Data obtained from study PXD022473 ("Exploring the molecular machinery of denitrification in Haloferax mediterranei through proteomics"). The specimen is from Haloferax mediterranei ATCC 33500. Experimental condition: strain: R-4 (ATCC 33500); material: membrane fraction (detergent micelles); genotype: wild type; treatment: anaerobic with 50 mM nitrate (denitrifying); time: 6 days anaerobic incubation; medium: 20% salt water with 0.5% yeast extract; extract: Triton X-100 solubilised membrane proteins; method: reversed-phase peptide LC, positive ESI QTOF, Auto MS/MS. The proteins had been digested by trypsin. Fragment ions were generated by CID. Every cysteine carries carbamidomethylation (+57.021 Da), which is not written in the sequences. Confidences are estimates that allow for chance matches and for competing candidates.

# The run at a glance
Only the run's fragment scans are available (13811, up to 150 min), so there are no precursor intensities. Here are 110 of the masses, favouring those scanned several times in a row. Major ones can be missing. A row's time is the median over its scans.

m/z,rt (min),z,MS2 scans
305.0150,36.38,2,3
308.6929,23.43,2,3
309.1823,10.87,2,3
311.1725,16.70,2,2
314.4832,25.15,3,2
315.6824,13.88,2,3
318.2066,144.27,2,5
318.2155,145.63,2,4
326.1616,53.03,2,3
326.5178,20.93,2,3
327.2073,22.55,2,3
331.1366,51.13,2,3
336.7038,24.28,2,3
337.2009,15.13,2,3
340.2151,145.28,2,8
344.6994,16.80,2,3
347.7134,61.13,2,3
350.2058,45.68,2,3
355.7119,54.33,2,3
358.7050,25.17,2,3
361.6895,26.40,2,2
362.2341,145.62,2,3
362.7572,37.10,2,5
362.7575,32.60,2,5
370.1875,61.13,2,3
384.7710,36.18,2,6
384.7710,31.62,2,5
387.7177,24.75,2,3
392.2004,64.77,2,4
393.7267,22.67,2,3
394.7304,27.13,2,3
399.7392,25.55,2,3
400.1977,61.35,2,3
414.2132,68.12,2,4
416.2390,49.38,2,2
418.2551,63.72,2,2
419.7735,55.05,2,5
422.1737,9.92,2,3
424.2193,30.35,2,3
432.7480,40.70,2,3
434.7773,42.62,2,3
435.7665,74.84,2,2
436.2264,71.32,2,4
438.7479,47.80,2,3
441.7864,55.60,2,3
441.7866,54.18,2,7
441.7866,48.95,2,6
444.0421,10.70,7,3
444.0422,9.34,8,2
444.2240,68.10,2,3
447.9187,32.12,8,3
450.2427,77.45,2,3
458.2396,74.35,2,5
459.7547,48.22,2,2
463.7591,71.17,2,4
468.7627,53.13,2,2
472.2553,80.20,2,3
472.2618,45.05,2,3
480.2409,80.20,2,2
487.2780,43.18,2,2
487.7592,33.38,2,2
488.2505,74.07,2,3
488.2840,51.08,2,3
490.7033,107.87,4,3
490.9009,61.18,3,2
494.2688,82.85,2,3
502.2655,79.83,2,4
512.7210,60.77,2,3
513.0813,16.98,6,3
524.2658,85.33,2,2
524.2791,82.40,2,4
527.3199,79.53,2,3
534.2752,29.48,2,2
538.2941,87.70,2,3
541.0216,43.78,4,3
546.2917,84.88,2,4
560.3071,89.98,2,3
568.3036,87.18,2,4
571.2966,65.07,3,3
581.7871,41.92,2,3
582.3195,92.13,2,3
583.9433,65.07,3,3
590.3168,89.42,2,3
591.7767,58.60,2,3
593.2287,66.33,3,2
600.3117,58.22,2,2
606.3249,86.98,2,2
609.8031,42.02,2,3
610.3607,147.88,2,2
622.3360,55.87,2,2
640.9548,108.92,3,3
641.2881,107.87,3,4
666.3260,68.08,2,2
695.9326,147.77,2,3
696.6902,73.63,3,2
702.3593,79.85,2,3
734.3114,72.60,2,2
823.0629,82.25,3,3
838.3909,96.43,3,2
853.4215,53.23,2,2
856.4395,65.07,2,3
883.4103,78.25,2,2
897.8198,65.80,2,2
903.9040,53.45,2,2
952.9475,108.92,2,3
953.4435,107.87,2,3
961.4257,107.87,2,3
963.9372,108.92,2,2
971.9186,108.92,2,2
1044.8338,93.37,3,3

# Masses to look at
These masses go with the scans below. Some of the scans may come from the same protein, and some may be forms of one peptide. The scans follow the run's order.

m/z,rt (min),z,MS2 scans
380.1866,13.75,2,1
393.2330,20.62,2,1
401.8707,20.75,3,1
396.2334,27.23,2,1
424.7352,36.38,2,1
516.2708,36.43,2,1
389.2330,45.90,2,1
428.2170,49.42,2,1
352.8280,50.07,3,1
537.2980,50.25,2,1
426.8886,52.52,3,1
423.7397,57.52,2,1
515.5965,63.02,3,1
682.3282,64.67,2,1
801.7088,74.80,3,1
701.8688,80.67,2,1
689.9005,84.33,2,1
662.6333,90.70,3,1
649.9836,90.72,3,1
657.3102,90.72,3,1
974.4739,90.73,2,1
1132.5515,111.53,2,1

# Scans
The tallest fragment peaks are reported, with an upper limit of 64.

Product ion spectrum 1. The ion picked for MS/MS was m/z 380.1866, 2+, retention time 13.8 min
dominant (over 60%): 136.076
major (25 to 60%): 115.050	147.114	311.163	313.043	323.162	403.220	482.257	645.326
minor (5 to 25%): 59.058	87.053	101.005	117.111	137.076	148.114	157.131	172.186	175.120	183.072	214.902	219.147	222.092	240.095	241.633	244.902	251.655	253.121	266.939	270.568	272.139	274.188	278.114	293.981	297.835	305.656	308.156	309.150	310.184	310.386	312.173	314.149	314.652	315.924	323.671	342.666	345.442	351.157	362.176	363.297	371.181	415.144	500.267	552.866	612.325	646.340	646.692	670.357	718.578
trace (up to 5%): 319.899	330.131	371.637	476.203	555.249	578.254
Matches: no peptide assigned

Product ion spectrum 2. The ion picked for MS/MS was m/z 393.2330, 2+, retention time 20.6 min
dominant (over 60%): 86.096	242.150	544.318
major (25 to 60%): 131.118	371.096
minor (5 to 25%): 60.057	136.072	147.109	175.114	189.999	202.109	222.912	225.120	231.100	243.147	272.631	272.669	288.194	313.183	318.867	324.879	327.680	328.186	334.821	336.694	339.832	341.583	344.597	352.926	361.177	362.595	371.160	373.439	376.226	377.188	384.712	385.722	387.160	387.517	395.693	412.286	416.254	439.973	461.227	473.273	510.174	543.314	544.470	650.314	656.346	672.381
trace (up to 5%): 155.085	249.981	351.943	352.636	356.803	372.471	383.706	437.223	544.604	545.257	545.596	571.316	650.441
Matches:
#1 LQAGQLR 80%
From: Arginine--tRNA ligase (argS, I3R1D8), if the peptide is right
Fragment matches:
86.096,immonium L/I
225.120,b2-17
242.150,b2
313.183,b3
336.694,y6^2+
416.254,y3
544.318,y5
672.381,y6

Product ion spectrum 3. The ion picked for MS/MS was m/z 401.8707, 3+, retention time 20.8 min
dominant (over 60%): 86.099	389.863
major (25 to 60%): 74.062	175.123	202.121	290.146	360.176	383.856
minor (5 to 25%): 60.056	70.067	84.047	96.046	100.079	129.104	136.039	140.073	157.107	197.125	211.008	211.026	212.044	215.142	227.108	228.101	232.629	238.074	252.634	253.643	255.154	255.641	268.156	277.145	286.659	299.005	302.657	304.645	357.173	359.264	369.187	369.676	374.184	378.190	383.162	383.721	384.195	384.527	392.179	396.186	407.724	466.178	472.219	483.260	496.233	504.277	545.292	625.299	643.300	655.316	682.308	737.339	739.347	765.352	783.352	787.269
Matches:
#1 ELREDGTLDR 60%
From: Large ribosomal subunit protein eL19 (rpl19A, I3R7P1), if the peptide is right
Fragment matches:
86.099,immonium L/I
157.107,y1-18
202.121,y3^2+
215.142,a2
255.641,b4-18^2+
290.146,y2
392.179,b7-18^2+
504.277,y4
625.299,b5-18
643.300,b5
682.308,b6-18
783.352,b7-18

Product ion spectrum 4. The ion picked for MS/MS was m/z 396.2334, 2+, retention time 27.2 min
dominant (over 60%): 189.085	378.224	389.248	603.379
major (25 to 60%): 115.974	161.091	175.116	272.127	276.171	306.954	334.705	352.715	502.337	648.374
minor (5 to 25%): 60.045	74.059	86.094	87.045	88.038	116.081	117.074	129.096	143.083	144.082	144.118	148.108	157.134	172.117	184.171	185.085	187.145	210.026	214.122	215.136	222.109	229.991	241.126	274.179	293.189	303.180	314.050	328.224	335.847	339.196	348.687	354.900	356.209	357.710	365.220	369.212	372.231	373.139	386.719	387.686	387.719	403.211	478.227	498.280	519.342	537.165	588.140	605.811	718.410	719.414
Matches:
#1 STTLLTR 99%
From: Mechanosensitive ion channel (mscS, I3R3Z0)
Fragment matches:
60.045,a1
74.059,immonium T
86.094,immonium L/I
161.091,a2
175.116,y1
187.145,internal-TL-28
189.085,b2
215.136,internal-TL
272.127,b3-18
276.171,y2
293.189,y5-18^2+
328.224,internal-TLL
352.715,y6^2+
372.231,y3-17
387.719,precursor-17^2+
389.248,y3
403.211,b4
498.280,b5-18
502.337,y4
603.379,y5

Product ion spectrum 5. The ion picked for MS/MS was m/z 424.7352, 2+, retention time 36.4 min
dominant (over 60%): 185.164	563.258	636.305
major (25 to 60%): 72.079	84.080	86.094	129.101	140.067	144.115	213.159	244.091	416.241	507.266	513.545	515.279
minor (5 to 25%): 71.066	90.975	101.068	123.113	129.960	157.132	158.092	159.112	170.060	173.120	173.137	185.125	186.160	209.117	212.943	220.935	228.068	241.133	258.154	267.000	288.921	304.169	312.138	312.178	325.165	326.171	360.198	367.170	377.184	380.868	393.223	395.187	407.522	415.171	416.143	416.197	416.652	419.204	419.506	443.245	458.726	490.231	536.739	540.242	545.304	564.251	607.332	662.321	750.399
Matches:
#1 VIEFNAR 35%
From: Phosphoribosylamine--glycine ligase (purD, I3R5E5), if the peptide is right
Fragment matches:
72.079,immonium V
86.094,immonium L/I
158.092,y1-17
185.164,a2
213.159,b2
360.198,y3
490.231,y4-17
507.266,y4
636.305,y5

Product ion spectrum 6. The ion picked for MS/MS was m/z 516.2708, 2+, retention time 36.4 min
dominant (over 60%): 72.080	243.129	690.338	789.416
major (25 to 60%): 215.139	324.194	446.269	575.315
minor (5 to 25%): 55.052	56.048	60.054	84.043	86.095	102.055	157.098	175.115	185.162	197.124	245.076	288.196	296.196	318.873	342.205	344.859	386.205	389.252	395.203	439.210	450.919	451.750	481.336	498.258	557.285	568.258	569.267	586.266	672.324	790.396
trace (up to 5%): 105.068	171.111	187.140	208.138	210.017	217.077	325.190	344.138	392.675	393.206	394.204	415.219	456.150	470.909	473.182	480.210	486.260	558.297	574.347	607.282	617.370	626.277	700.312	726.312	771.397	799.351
Matches:
#1 ELVDEGTIR 99%
From: Large ribosomal subunit protein eL19 (rpl19A, I3R7P1)
Fragment matches:
72.080,immonium V
84.043,immonium E-18
86.095,immonium L/I
102.055,a1
215.139,a2
243.129,b2
245.076,internal-DE
324.194,b3-18
342.205,b3
386.205,y7-18^2+
389.252,y3
395.203,y7^2+
439.210,b4-18
446.269,y4
451.750,y8^2+
558.297,y5-17
568.258,b5-18
575.315,y5
586.266,b5
672.324,y6-18
690.338,y6
771.397,y7-18
789.416,y7

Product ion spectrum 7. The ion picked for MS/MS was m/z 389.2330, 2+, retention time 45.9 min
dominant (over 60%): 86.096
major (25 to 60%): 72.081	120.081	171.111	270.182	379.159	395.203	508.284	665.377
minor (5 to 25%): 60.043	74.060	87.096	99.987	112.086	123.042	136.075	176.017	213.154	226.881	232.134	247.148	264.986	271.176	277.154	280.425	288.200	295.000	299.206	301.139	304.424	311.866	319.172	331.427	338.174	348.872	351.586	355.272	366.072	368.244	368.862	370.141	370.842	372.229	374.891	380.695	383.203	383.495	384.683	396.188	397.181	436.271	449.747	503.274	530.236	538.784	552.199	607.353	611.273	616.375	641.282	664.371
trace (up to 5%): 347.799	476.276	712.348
Matches:
#1 IGVLGYR 95%
From: Oxidoreductase (mviM, I3R837)
Fragment matches:
72.081,immonium V
86.096,immonium L/I
112.086,immonium R-17
136.075,immonium Y
171.111,b2
270.182,b3
338.174,y2
395.203,y3
508.284,y4
607.353,y5
664.371,y6

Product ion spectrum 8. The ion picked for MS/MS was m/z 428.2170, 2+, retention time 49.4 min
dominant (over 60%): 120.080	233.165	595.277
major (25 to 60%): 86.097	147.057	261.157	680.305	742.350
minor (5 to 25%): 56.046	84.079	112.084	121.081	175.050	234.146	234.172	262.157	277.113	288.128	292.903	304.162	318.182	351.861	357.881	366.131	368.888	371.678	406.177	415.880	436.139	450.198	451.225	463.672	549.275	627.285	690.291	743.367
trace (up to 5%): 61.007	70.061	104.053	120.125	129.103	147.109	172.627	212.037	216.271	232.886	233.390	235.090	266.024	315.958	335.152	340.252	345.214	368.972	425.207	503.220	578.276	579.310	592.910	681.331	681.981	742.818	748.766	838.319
Matches:
#1 LFGSFER 90%
From: DUF502 domain-containing protein (HFX_0378, I3R1K4)
Fragment matches:
86.097,immonium L/I
120.080,immonium F
233.165,a2
261.157,b2
304.162,y2
318.182,b3
371.678,y6^2+
451.225,y3
595.277,y5
681.331,b6
742.350,y6

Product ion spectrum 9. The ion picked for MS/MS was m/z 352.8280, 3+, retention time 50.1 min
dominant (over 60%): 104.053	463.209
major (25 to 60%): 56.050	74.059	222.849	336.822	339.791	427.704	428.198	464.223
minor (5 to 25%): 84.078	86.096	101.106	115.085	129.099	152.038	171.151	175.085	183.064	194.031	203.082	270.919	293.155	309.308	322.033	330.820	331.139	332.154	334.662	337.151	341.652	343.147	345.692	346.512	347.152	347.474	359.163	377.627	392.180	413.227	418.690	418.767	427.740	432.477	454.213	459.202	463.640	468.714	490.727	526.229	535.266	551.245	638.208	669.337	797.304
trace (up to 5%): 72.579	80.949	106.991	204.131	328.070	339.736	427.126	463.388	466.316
Matches: unknown

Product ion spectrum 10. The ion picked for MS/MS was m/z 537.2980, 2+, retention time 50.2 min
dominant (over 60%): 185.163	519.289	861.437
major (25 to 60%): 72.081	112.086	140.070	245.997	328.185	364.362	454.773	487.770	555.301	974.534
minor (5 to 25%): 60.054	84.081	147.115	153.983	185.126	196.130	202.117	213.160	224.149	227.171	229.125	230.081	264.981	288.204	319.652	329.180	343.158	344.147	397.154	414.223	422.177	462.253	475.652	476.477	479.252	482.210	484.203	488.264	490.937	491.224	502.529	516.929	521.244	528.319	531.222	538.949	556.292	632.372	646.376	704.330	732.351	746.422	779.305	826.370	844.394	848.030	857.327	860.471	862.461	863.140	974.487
Matches:
#1 VLDNLGSSLR 99%
From: Signal recognition particle 54 kDa protein (srp54, I3R0W5)
Fragment matches:
72.081,immonium V
112.086,immonium R-17
185.163,a2
213.160,b2
288.204,y2
328.185,b3
479.252,y9-17^2+
487.770,y9^2+
519.289,y5
632.372,y6
746.422,y7
861.437,y8
974.534,y9

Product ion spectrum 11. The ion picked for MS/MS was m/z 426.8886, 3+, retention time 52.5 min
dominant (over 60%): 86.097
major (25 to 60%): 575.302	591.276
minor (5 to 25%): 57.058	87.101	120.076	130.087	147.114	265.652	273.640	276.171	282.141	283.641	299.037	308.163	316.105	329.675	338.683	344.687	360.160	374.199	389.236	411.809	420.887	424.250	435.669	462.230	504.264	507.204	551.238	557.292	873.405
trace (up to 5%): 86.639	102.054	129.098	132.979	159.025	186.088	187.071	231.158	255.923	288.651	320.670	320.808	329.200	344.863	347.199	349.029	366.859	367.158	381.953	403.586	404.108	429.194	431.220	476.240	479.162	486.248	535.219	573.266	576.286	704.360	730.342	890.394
Matches:
#1 FKADELADEIK 99%
From: 2-oxoglutarate synthase subunit KorA (korA, I3R2X3)
Fragment matches:
86.097,immonium L/I
87.101,immonium L/I M+1
102.054,immonium E
130.087,y1-17
147.114,y1
187.071,internal-AD
276.171,b2
329.200,b3-18
389.236,y3
420.887,precursor-18^3+
429.194,internal-ADEL
462.230,b4
486.248,y4-18
504.264,y4
557.292,y5-18
573.266,b5-18
575.302,y5
591.276,b5
704.360,b6
873.405,b8-17

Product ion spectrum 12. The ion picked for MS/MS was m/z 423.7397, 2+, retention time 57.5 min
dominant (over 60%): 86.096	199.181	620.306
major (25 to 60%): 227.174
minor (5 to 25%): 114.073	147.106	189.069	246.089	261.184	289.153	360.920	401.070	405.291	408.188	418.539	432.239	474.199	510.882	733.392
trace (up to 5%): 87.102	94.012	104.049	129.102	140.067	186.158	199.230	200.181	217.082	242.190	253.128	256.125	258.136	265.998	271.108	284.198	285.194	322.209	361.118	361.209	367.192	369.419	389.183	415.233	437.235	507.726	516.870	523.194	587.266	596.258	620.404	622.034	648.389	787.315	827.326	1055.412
Matches:
#1 LLGMGDLK 85%
From: Signal recognition particle 54 kDa protein (srp54, I3R0W5)
Fragment matches:
86.096,immonium L/I
129.102,y1-18
189.069,internal-GM
199.181,a2
227.174,b2
246.089,internal-GMG
284.198,b3
361.118,internal-GMGD
367.192,y7^2+
415.233,b4
432.239,y4
620.306,y6
733.392,y7

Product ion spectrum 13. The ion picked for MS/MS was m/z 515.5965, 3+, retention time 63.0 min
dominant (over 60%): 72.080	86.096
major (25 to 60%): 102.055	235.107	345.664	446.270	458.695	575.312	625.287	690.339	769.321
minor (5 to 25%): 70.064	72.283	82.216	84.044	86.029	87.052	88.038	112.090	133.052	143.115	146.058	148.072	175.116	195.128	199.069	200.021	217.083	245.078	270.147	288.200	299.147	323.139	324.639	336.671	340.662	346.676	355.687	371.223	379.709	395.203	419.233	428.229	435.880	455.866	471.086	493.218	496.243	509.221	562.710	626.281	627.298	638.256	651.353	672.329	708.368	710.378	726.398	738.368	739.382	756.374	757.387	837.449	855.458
Against scan 6, the neutral mass is about 513.24 Da heavier. The peaks in common include scan 6's y4, y5, y6 and y7^2+. Shifted by that mass, divided by the ion's charge: that scan's b2 to 756.374 (b6 here), b3 to 855.458 (b7 here), y8^2+ to 708.368 (y12^2+ here).
Matches:
#1 EDIRELVDEGTIR 90%
From: Large ribosomal subunit protein eL19 (rpl19A, I3R7P1)
Fragment matches:
72.080,immonium V
84.044,immonium E-18
86.096,immonium L/I
88.038,immonium D
102.055,a1
175.116,y1
195.128,y3^2+
217.083,a2
245.078,b2
288.200,y2
336.671,y6-18^2+
395.203,y7^2+
419.233,b7-18^2+
428.229,b7^2+
446.270,y4
496.243,b4-18
575.312,y5
625.287,b5-18
626.281,b5-17
672.329,y6-18
690.339,y6
708.368,y12^2+
738.368,b6-18
756.374,b6
837.449,b7-18
855.458,b7

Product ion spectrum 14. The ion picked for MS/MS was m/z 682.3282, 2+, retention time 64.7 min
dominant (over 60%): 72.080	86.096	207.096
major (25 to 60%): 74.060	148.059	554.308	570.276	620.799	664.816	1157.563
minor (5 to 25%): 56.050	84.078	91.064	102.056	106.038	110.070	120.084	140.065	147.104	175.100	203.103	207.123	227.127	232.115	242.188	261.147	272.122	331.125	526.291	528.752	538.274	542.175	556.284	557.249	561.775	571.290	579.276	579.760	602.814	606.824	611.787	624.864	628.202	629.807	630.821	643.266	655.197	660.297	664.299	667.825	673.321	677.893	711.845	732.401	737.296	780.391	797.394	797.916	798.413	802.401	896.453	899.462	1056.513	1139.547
Matches:
#1 IGVFHPEFETTS 90%
From: Uncharacterized protein (E6P09_19060, A0A4P8PCL7)
Fragment matches:
72.080,immonium V
74.060,immonium T
86.096,immonium L/I
110.070,immonium H
203.103,internal-TT
207.096,y2
242.188,a3
528.752,b9^2+
554.308,b5
570.276,b10-18^2+
579.276,b10^2+
620.799,b11-18^2+
629.807,b11^2+
673.321,precursor-18^2+
780.391,b7
1056.513,b9
1139.547,b10-18
1157.563,b10

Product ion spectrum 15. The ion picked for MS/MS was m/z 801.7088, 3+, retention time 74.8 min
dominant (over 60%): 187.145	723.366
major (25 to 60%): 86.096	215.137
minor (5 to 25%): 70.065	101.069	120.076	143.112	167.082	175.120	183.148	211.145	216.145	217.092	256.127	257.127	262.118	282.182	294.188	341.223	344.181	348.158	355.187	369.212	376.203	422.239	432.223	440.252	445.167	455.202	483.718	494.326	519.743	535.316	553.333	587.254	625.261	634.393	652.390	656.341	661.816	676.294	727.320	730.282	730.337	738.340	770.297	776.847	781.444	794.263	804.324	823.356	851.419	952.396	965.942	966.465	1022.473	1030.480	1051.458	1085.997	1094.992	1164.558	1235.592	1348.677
Matches:
#1 TIEENLDELHDGSVIIYDGDR 90%
From: 2-oxoglutarate synthase subunit KorA (korA, I3R2X3)
Fragment matches:
86.096,immonium L/I
175.120,y1
187.145,a2
215.137,b2
344.181,b3
445.167,y4-17
455.202,b4-18
587.254,b5
625.261,y5
727.320,b13^2+
730.337,y19^3+
738.340,y6
776.847,b14^2+
851.419,y7
965.942,y17^2+
1030.480,y18^2+
1085.997,y19-18^2+
1094.992,y19^2+
Probable co-eluting peptide: SAPIALVEFEDEQR (2+), giving b3 256.127, b4 369.212, b6 553.333, b8 781.444, y6 823.356, y7 952.396, y8 1051.458

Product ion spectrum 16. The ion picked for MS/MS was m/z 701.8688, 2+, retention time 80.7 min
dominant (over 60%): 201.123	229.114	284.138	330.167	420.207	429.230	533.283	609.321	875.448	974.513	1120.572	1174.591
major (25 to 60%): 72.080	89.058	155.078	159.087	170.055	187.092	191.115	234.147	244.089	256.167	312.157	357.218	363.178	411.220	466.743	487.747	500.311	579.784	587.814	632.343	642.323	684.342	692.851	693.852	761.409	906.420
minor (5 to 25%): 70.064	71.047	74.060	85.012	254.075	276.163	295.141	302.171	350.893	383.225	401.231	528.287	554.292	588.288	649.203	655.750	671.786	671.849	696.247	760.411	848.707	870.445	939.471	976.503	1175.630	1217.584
Matches:
#1 VETVVDQVLGGMR 99%
From: Arginine--tRNA ligase (argS, I3R1D8)
Fragment matches:
72.080,immonium V
74.060,immonium T
201.123,a2
229.114,b2
302.171,a3
312.157,b3-18
330.167,b3
363.178,y3
411.220,b4-18
420.207,y4
429.230,b4
487.747,y9^2+
528.287,y10-18^2+
533.283,y5
587.814,y11^2+
632.343,y6
692.851,precursor-18^2+
760.411,y7
870.445,b8
875.448,y8
974.513,y9

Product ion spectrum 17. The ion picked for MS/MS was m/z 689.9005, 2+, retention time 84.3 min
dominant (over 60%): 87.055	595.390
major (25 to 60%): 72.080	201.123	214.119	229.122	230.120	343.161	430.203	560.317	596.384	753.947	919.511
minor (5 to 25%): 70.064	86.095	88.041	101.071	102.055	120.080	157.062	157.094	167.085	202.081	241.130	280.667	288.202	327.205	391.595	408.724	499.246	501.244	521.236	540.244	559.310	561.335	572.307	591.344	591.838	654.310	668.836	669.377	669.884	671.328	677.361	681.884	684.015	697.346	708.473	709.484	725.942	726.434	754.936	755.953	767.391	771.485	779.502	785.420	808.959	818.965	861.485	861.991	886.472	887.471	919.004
Matches:
#1 VNIGDTAIPPLLR 90%
From: Uncharacterized protein (E6P09_19060, A0A4P8PCL7)
Fragment matches:
70.064,immonium P
72.080,immonium V
86.095,immonium L/I
87.055,immonium N
214.119,b2
288.202,y2
327.205,b3
499.246,b5
595.390,y5
654.310,b7-17
671.328,b7
708.473,y6
767.391,b8-17
779.502,y7

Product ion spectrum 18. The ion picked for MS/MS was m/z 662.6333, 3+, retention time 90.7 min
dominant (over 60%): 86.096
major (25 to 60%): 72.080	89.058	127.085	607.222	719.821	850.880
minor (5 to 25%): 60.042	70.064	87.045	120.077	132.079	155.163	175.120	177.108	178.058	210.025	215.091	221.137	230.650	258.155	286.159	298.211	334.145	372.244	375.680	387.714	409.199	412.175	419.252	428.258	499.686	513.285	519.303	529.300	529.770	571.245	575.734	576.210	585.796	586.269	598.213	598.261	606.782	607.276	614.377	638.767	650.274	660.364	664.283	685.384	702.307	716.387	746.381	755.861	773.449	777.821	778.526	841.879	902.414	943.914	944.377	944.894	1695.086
Matches:
#1 VWFDPEAQSDIAEAITR plus a calcium ion in place of two protons (+37.947 Da), site not determined 90%
From: Large ribosomal subunit protein eL19 (rpl19A, I3R7P1)
Fragment matches:
70.064,immonium P
72.080,immonium V
86.096,immonium L/I
175.120,y1
230.650,y4^2+
258.155,a2
286.159,b2
598.261,y11-17^2+
606.782,y11^2+
660.364,y6
719.821,y13^2+
773.449,y7
841.879,y15-18^2+
850.880,y15^2+
943.914,y16^2+

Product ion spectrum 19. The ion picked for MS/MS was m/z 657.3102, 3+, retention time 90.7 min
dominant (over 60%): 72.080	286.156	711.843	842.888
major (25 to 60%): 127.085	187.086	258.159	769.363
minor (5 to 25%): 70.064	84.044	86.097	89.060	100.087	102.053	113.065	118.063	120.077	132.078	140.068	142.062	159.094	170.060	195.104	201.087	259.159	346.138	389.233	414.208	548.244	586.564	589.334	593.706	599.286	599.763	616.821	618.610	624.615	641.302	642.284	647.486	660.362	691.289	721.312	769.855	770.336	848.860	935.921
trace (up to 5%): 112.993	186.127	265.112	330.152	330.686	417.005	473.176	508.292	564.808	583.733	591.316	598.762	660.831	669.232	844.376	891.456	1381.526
Matches:
#1 VWFDPEAQSDIAEAITR with a sodium ion in place of a proton (+21.982 Da) (unlocalised) 40%
From: Large ribosomal subunit protein eL19 (rpl19A, I3R7P1), if the peptide is right
Fragment matches:
70.064,immonium P
72.080,immonium V
84.044,immonium E-18
86.097,immonium L/I
159.094,immonium W
186.127,y3-18^2+
201.087,internal-AE
258.159,a2
286.156,b2
330.686,y6^2+
548.244,b4
589.334,y5
660.362,y6
711.843,y13^2+
769.363,y14^2+
842.888,y15^2+
935.921,y16^2+

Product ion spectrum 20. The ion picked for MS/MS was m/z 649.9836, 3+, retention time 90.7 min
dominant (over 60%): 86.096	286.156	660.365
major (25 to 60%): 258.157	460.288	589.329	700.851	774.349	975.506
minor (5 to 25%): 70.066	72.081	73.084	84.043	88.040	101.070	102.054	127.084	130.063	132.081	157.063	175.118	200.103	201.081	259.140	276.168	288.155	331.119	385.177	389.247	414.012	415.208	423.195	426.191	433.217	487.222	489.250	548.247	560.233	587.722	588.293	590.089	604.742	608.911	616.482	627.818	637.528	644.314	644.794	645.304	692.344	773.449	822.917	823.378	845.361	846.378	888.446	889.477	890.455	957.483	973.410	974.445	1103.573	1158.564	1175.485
Relative to scan 18, the neutral mass is about 37.95 Da lighter. Recurring here: that scan's b2, y1, y6 and y7. Moved by the same mass, divided by the ion's charge: that scan's y13^2+ to 700.851.
Matches:
#1 VWFDPEAQSDIAEAITR 99%
From: Large ribosomal subunit protein eL19 (rpl19A, I3R7P1)
Fragment matches:
70.066,immonium P
72.081,immonium V
84.043,immonium E-18
86.096,immonium L/I
88.040,immonium D
101.070,immonium Q
102.054,immonium E
175.118,y1
200.103,internal-AQ
258.157,a2
259.140,y2-17
276.168,y2
286.156,b2
389.247,y3
415.208,b3-18
433.217,b3
460.288,y4
548.247,b4
589.329,y5
644.314,precursor-17^3+
645.304,b5
660.365,y6
692.344,y13-17^2+
700.851,y13^2+
773.449,y7
774.349,b6
823.378,y15-17^2+
957.483,y9-18
975.506,y9
1103.573,y10
1175.485,b10

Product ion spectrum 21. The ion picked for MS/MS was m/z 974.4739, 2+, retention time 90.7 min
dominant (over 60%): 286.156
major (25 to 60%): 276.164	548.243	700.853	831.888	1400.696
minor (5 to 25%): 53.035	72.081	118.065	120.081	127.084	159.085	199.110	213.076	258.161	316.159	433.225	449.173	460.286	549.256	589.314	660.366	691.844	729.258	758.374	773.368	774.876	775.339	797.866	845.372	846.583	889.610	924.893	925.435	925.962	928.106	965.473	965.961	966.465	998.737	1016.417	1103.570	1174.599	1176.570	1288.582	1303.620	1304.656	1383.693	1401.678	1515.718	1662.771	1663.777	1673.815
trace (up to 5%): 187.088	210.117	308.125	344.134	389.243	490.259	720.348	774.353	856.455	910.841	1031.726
Same neutral mass as scan 20, in a different charge state and at about the same time. Shared peaks include scan 20's b3, b4, b6, y2, y4, y6, y10 and y13^2+.
Matches:
#1 VWFDPEAQSDIAEAITR 99%
From: Large ribosomal subunit protein eL19 (rpl19A, I3R7P1)
Fragment matches:
72.081,immonium V
120.081,immonium F
258.161,a2
276.164,y2
286.156,b2
433.225,b3
460.286,y4
548.243,b4
660.366,y6
691.844,y13-18^2+
700.853,y13^2+
758.374,y14^2+
774.353,b6
831.888,y15^2+
845.372,b7
965.473,precursor-18^2+
965.961,precursor-17^2+
966.465,precursor-17^2+ M+1
1103.570,y10
1174.599,y11
1288.582,b11
1383.693,y13-17
1400.696,y13
1515.718,y14
1662.771,y15
1663.777,y15 M+1

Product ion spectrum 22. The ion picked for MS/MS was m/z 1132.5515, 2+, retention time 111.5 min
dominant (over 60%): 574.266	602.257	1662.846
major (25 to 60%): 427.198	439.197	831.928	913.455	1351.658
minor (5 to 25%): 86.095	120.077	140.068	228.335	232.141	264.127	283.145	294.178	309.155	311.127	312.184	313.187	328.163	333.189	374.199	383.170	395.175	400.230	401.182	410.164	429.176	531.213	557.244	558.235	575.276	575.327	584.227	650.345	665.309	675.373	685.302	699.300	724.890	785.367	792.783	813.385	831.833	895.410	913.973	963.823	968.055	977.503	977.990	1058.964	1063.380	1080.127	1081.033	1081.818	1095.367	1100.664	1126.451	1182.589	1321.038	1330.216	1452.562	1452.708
Matches:
#1 FYAGYPITPATNVMEYLTGR 90%
From: 2-oxoglutarate synthase subunit KorA (korA, I3R2X3)
Fragment matches:
86.095,immonium L/I
232.141,y2
283.145,a2
333.189,y3
439.197,b4
574.266,a5
602.257,b5
699.300,b6
831.928,y15^2+
913.455,b8
977.503,y18^2+
1182.589,b11
1351.658,y12
1452.708,y13
1662.846,y15

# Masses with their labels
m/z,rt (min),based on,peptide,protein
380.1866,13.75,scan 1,unknown,-
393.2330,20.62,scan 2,LQAGQLR (uncertain),"argS, if the peptide is right"
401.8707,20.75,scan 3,ELREDGTLDR (uncertain),"rpl19A, if the peptide is right"
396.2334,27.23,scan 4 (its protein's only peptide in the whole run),STTLLTR,mscS (rests on one peptide)
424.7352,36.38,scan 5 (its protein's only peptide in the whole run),VIEFNAR (only a guess),"purD, if the peptide is right (rests on one peptide)"
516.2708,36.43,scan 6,ELVDEGTIR,rpl19A
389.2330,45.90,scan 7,IGVLGYR,mviM
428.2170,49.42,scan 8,LFGSFER,DUF502 domain-containing protein (I3R1K4)
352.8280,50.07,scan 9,unknown,-
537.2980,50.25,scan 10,VLDNLGSSLR,srp54
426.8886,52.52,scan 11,FKADELADEIK,korA
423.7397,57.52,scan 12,LLGMGDLK,srp54
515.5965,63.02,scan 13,EDIRELVDEGTIR,rpl19A
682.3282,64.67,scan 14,IGVFHPEFETTS,Uncharacterized protein (A0A4P8PCL7)
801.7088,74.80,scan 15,TIEENLDELHDGSVIIYDGDR,korA
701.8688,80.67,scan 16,VETVVDQVLGGMR,argS
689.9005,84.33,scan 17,VNIGDTAIPPLLR,Uncharacterized protein (A0A4P8PCL7)
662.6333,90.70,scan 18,VWFDPEAQSDIAEAITR with a calcium ion in place of two protons (+37.947 Da) (unlocalised),rpl19A
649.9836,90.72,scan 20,VWFDPEAQSDIAEAITR,rpl19A
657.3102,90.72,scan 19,VWFDPEAQSDIAEAITR with a sodium ion in place of a proton (+21.982 Da) (unlocalised) (only a guess),"rpl19A, if the peptide is right"
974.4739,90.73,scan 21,VWFDPEAQSDIAEAITR,rpl19A
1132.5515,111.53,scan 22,FYAGYPITPATNVMEYLTGR,korA

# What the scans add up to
- Scans 6, 13, 18, 20 and 21: 3 peptides of Large ribosomal subunit protein eL19 (rpl19A, I3R7P1). These scans cover residues 22-51 of its 151 residues. Scans 3 and 19 may belong here too.
- Scans 10 and 12: 2 peptides of Signal recognition particle 54 kDa protein (srp54, I3R0W5). These scans cover residues 2-11 and 288-295 of its 464 residues.
- Scans 11, 15 and 22: 3 peptides of 2-oxoglutarate synthase subunit KorA (korA, I3R2X3). These scans cover residues 78-98, 218-237 and 566-576 of its 586 residues.
- Scans 14 and 17: 2 peptides of Uncharacterized protein (E6P09_19060, A0A4P8PCL7). These scans cover residues 137-149 and 205-216 of its 216 residues.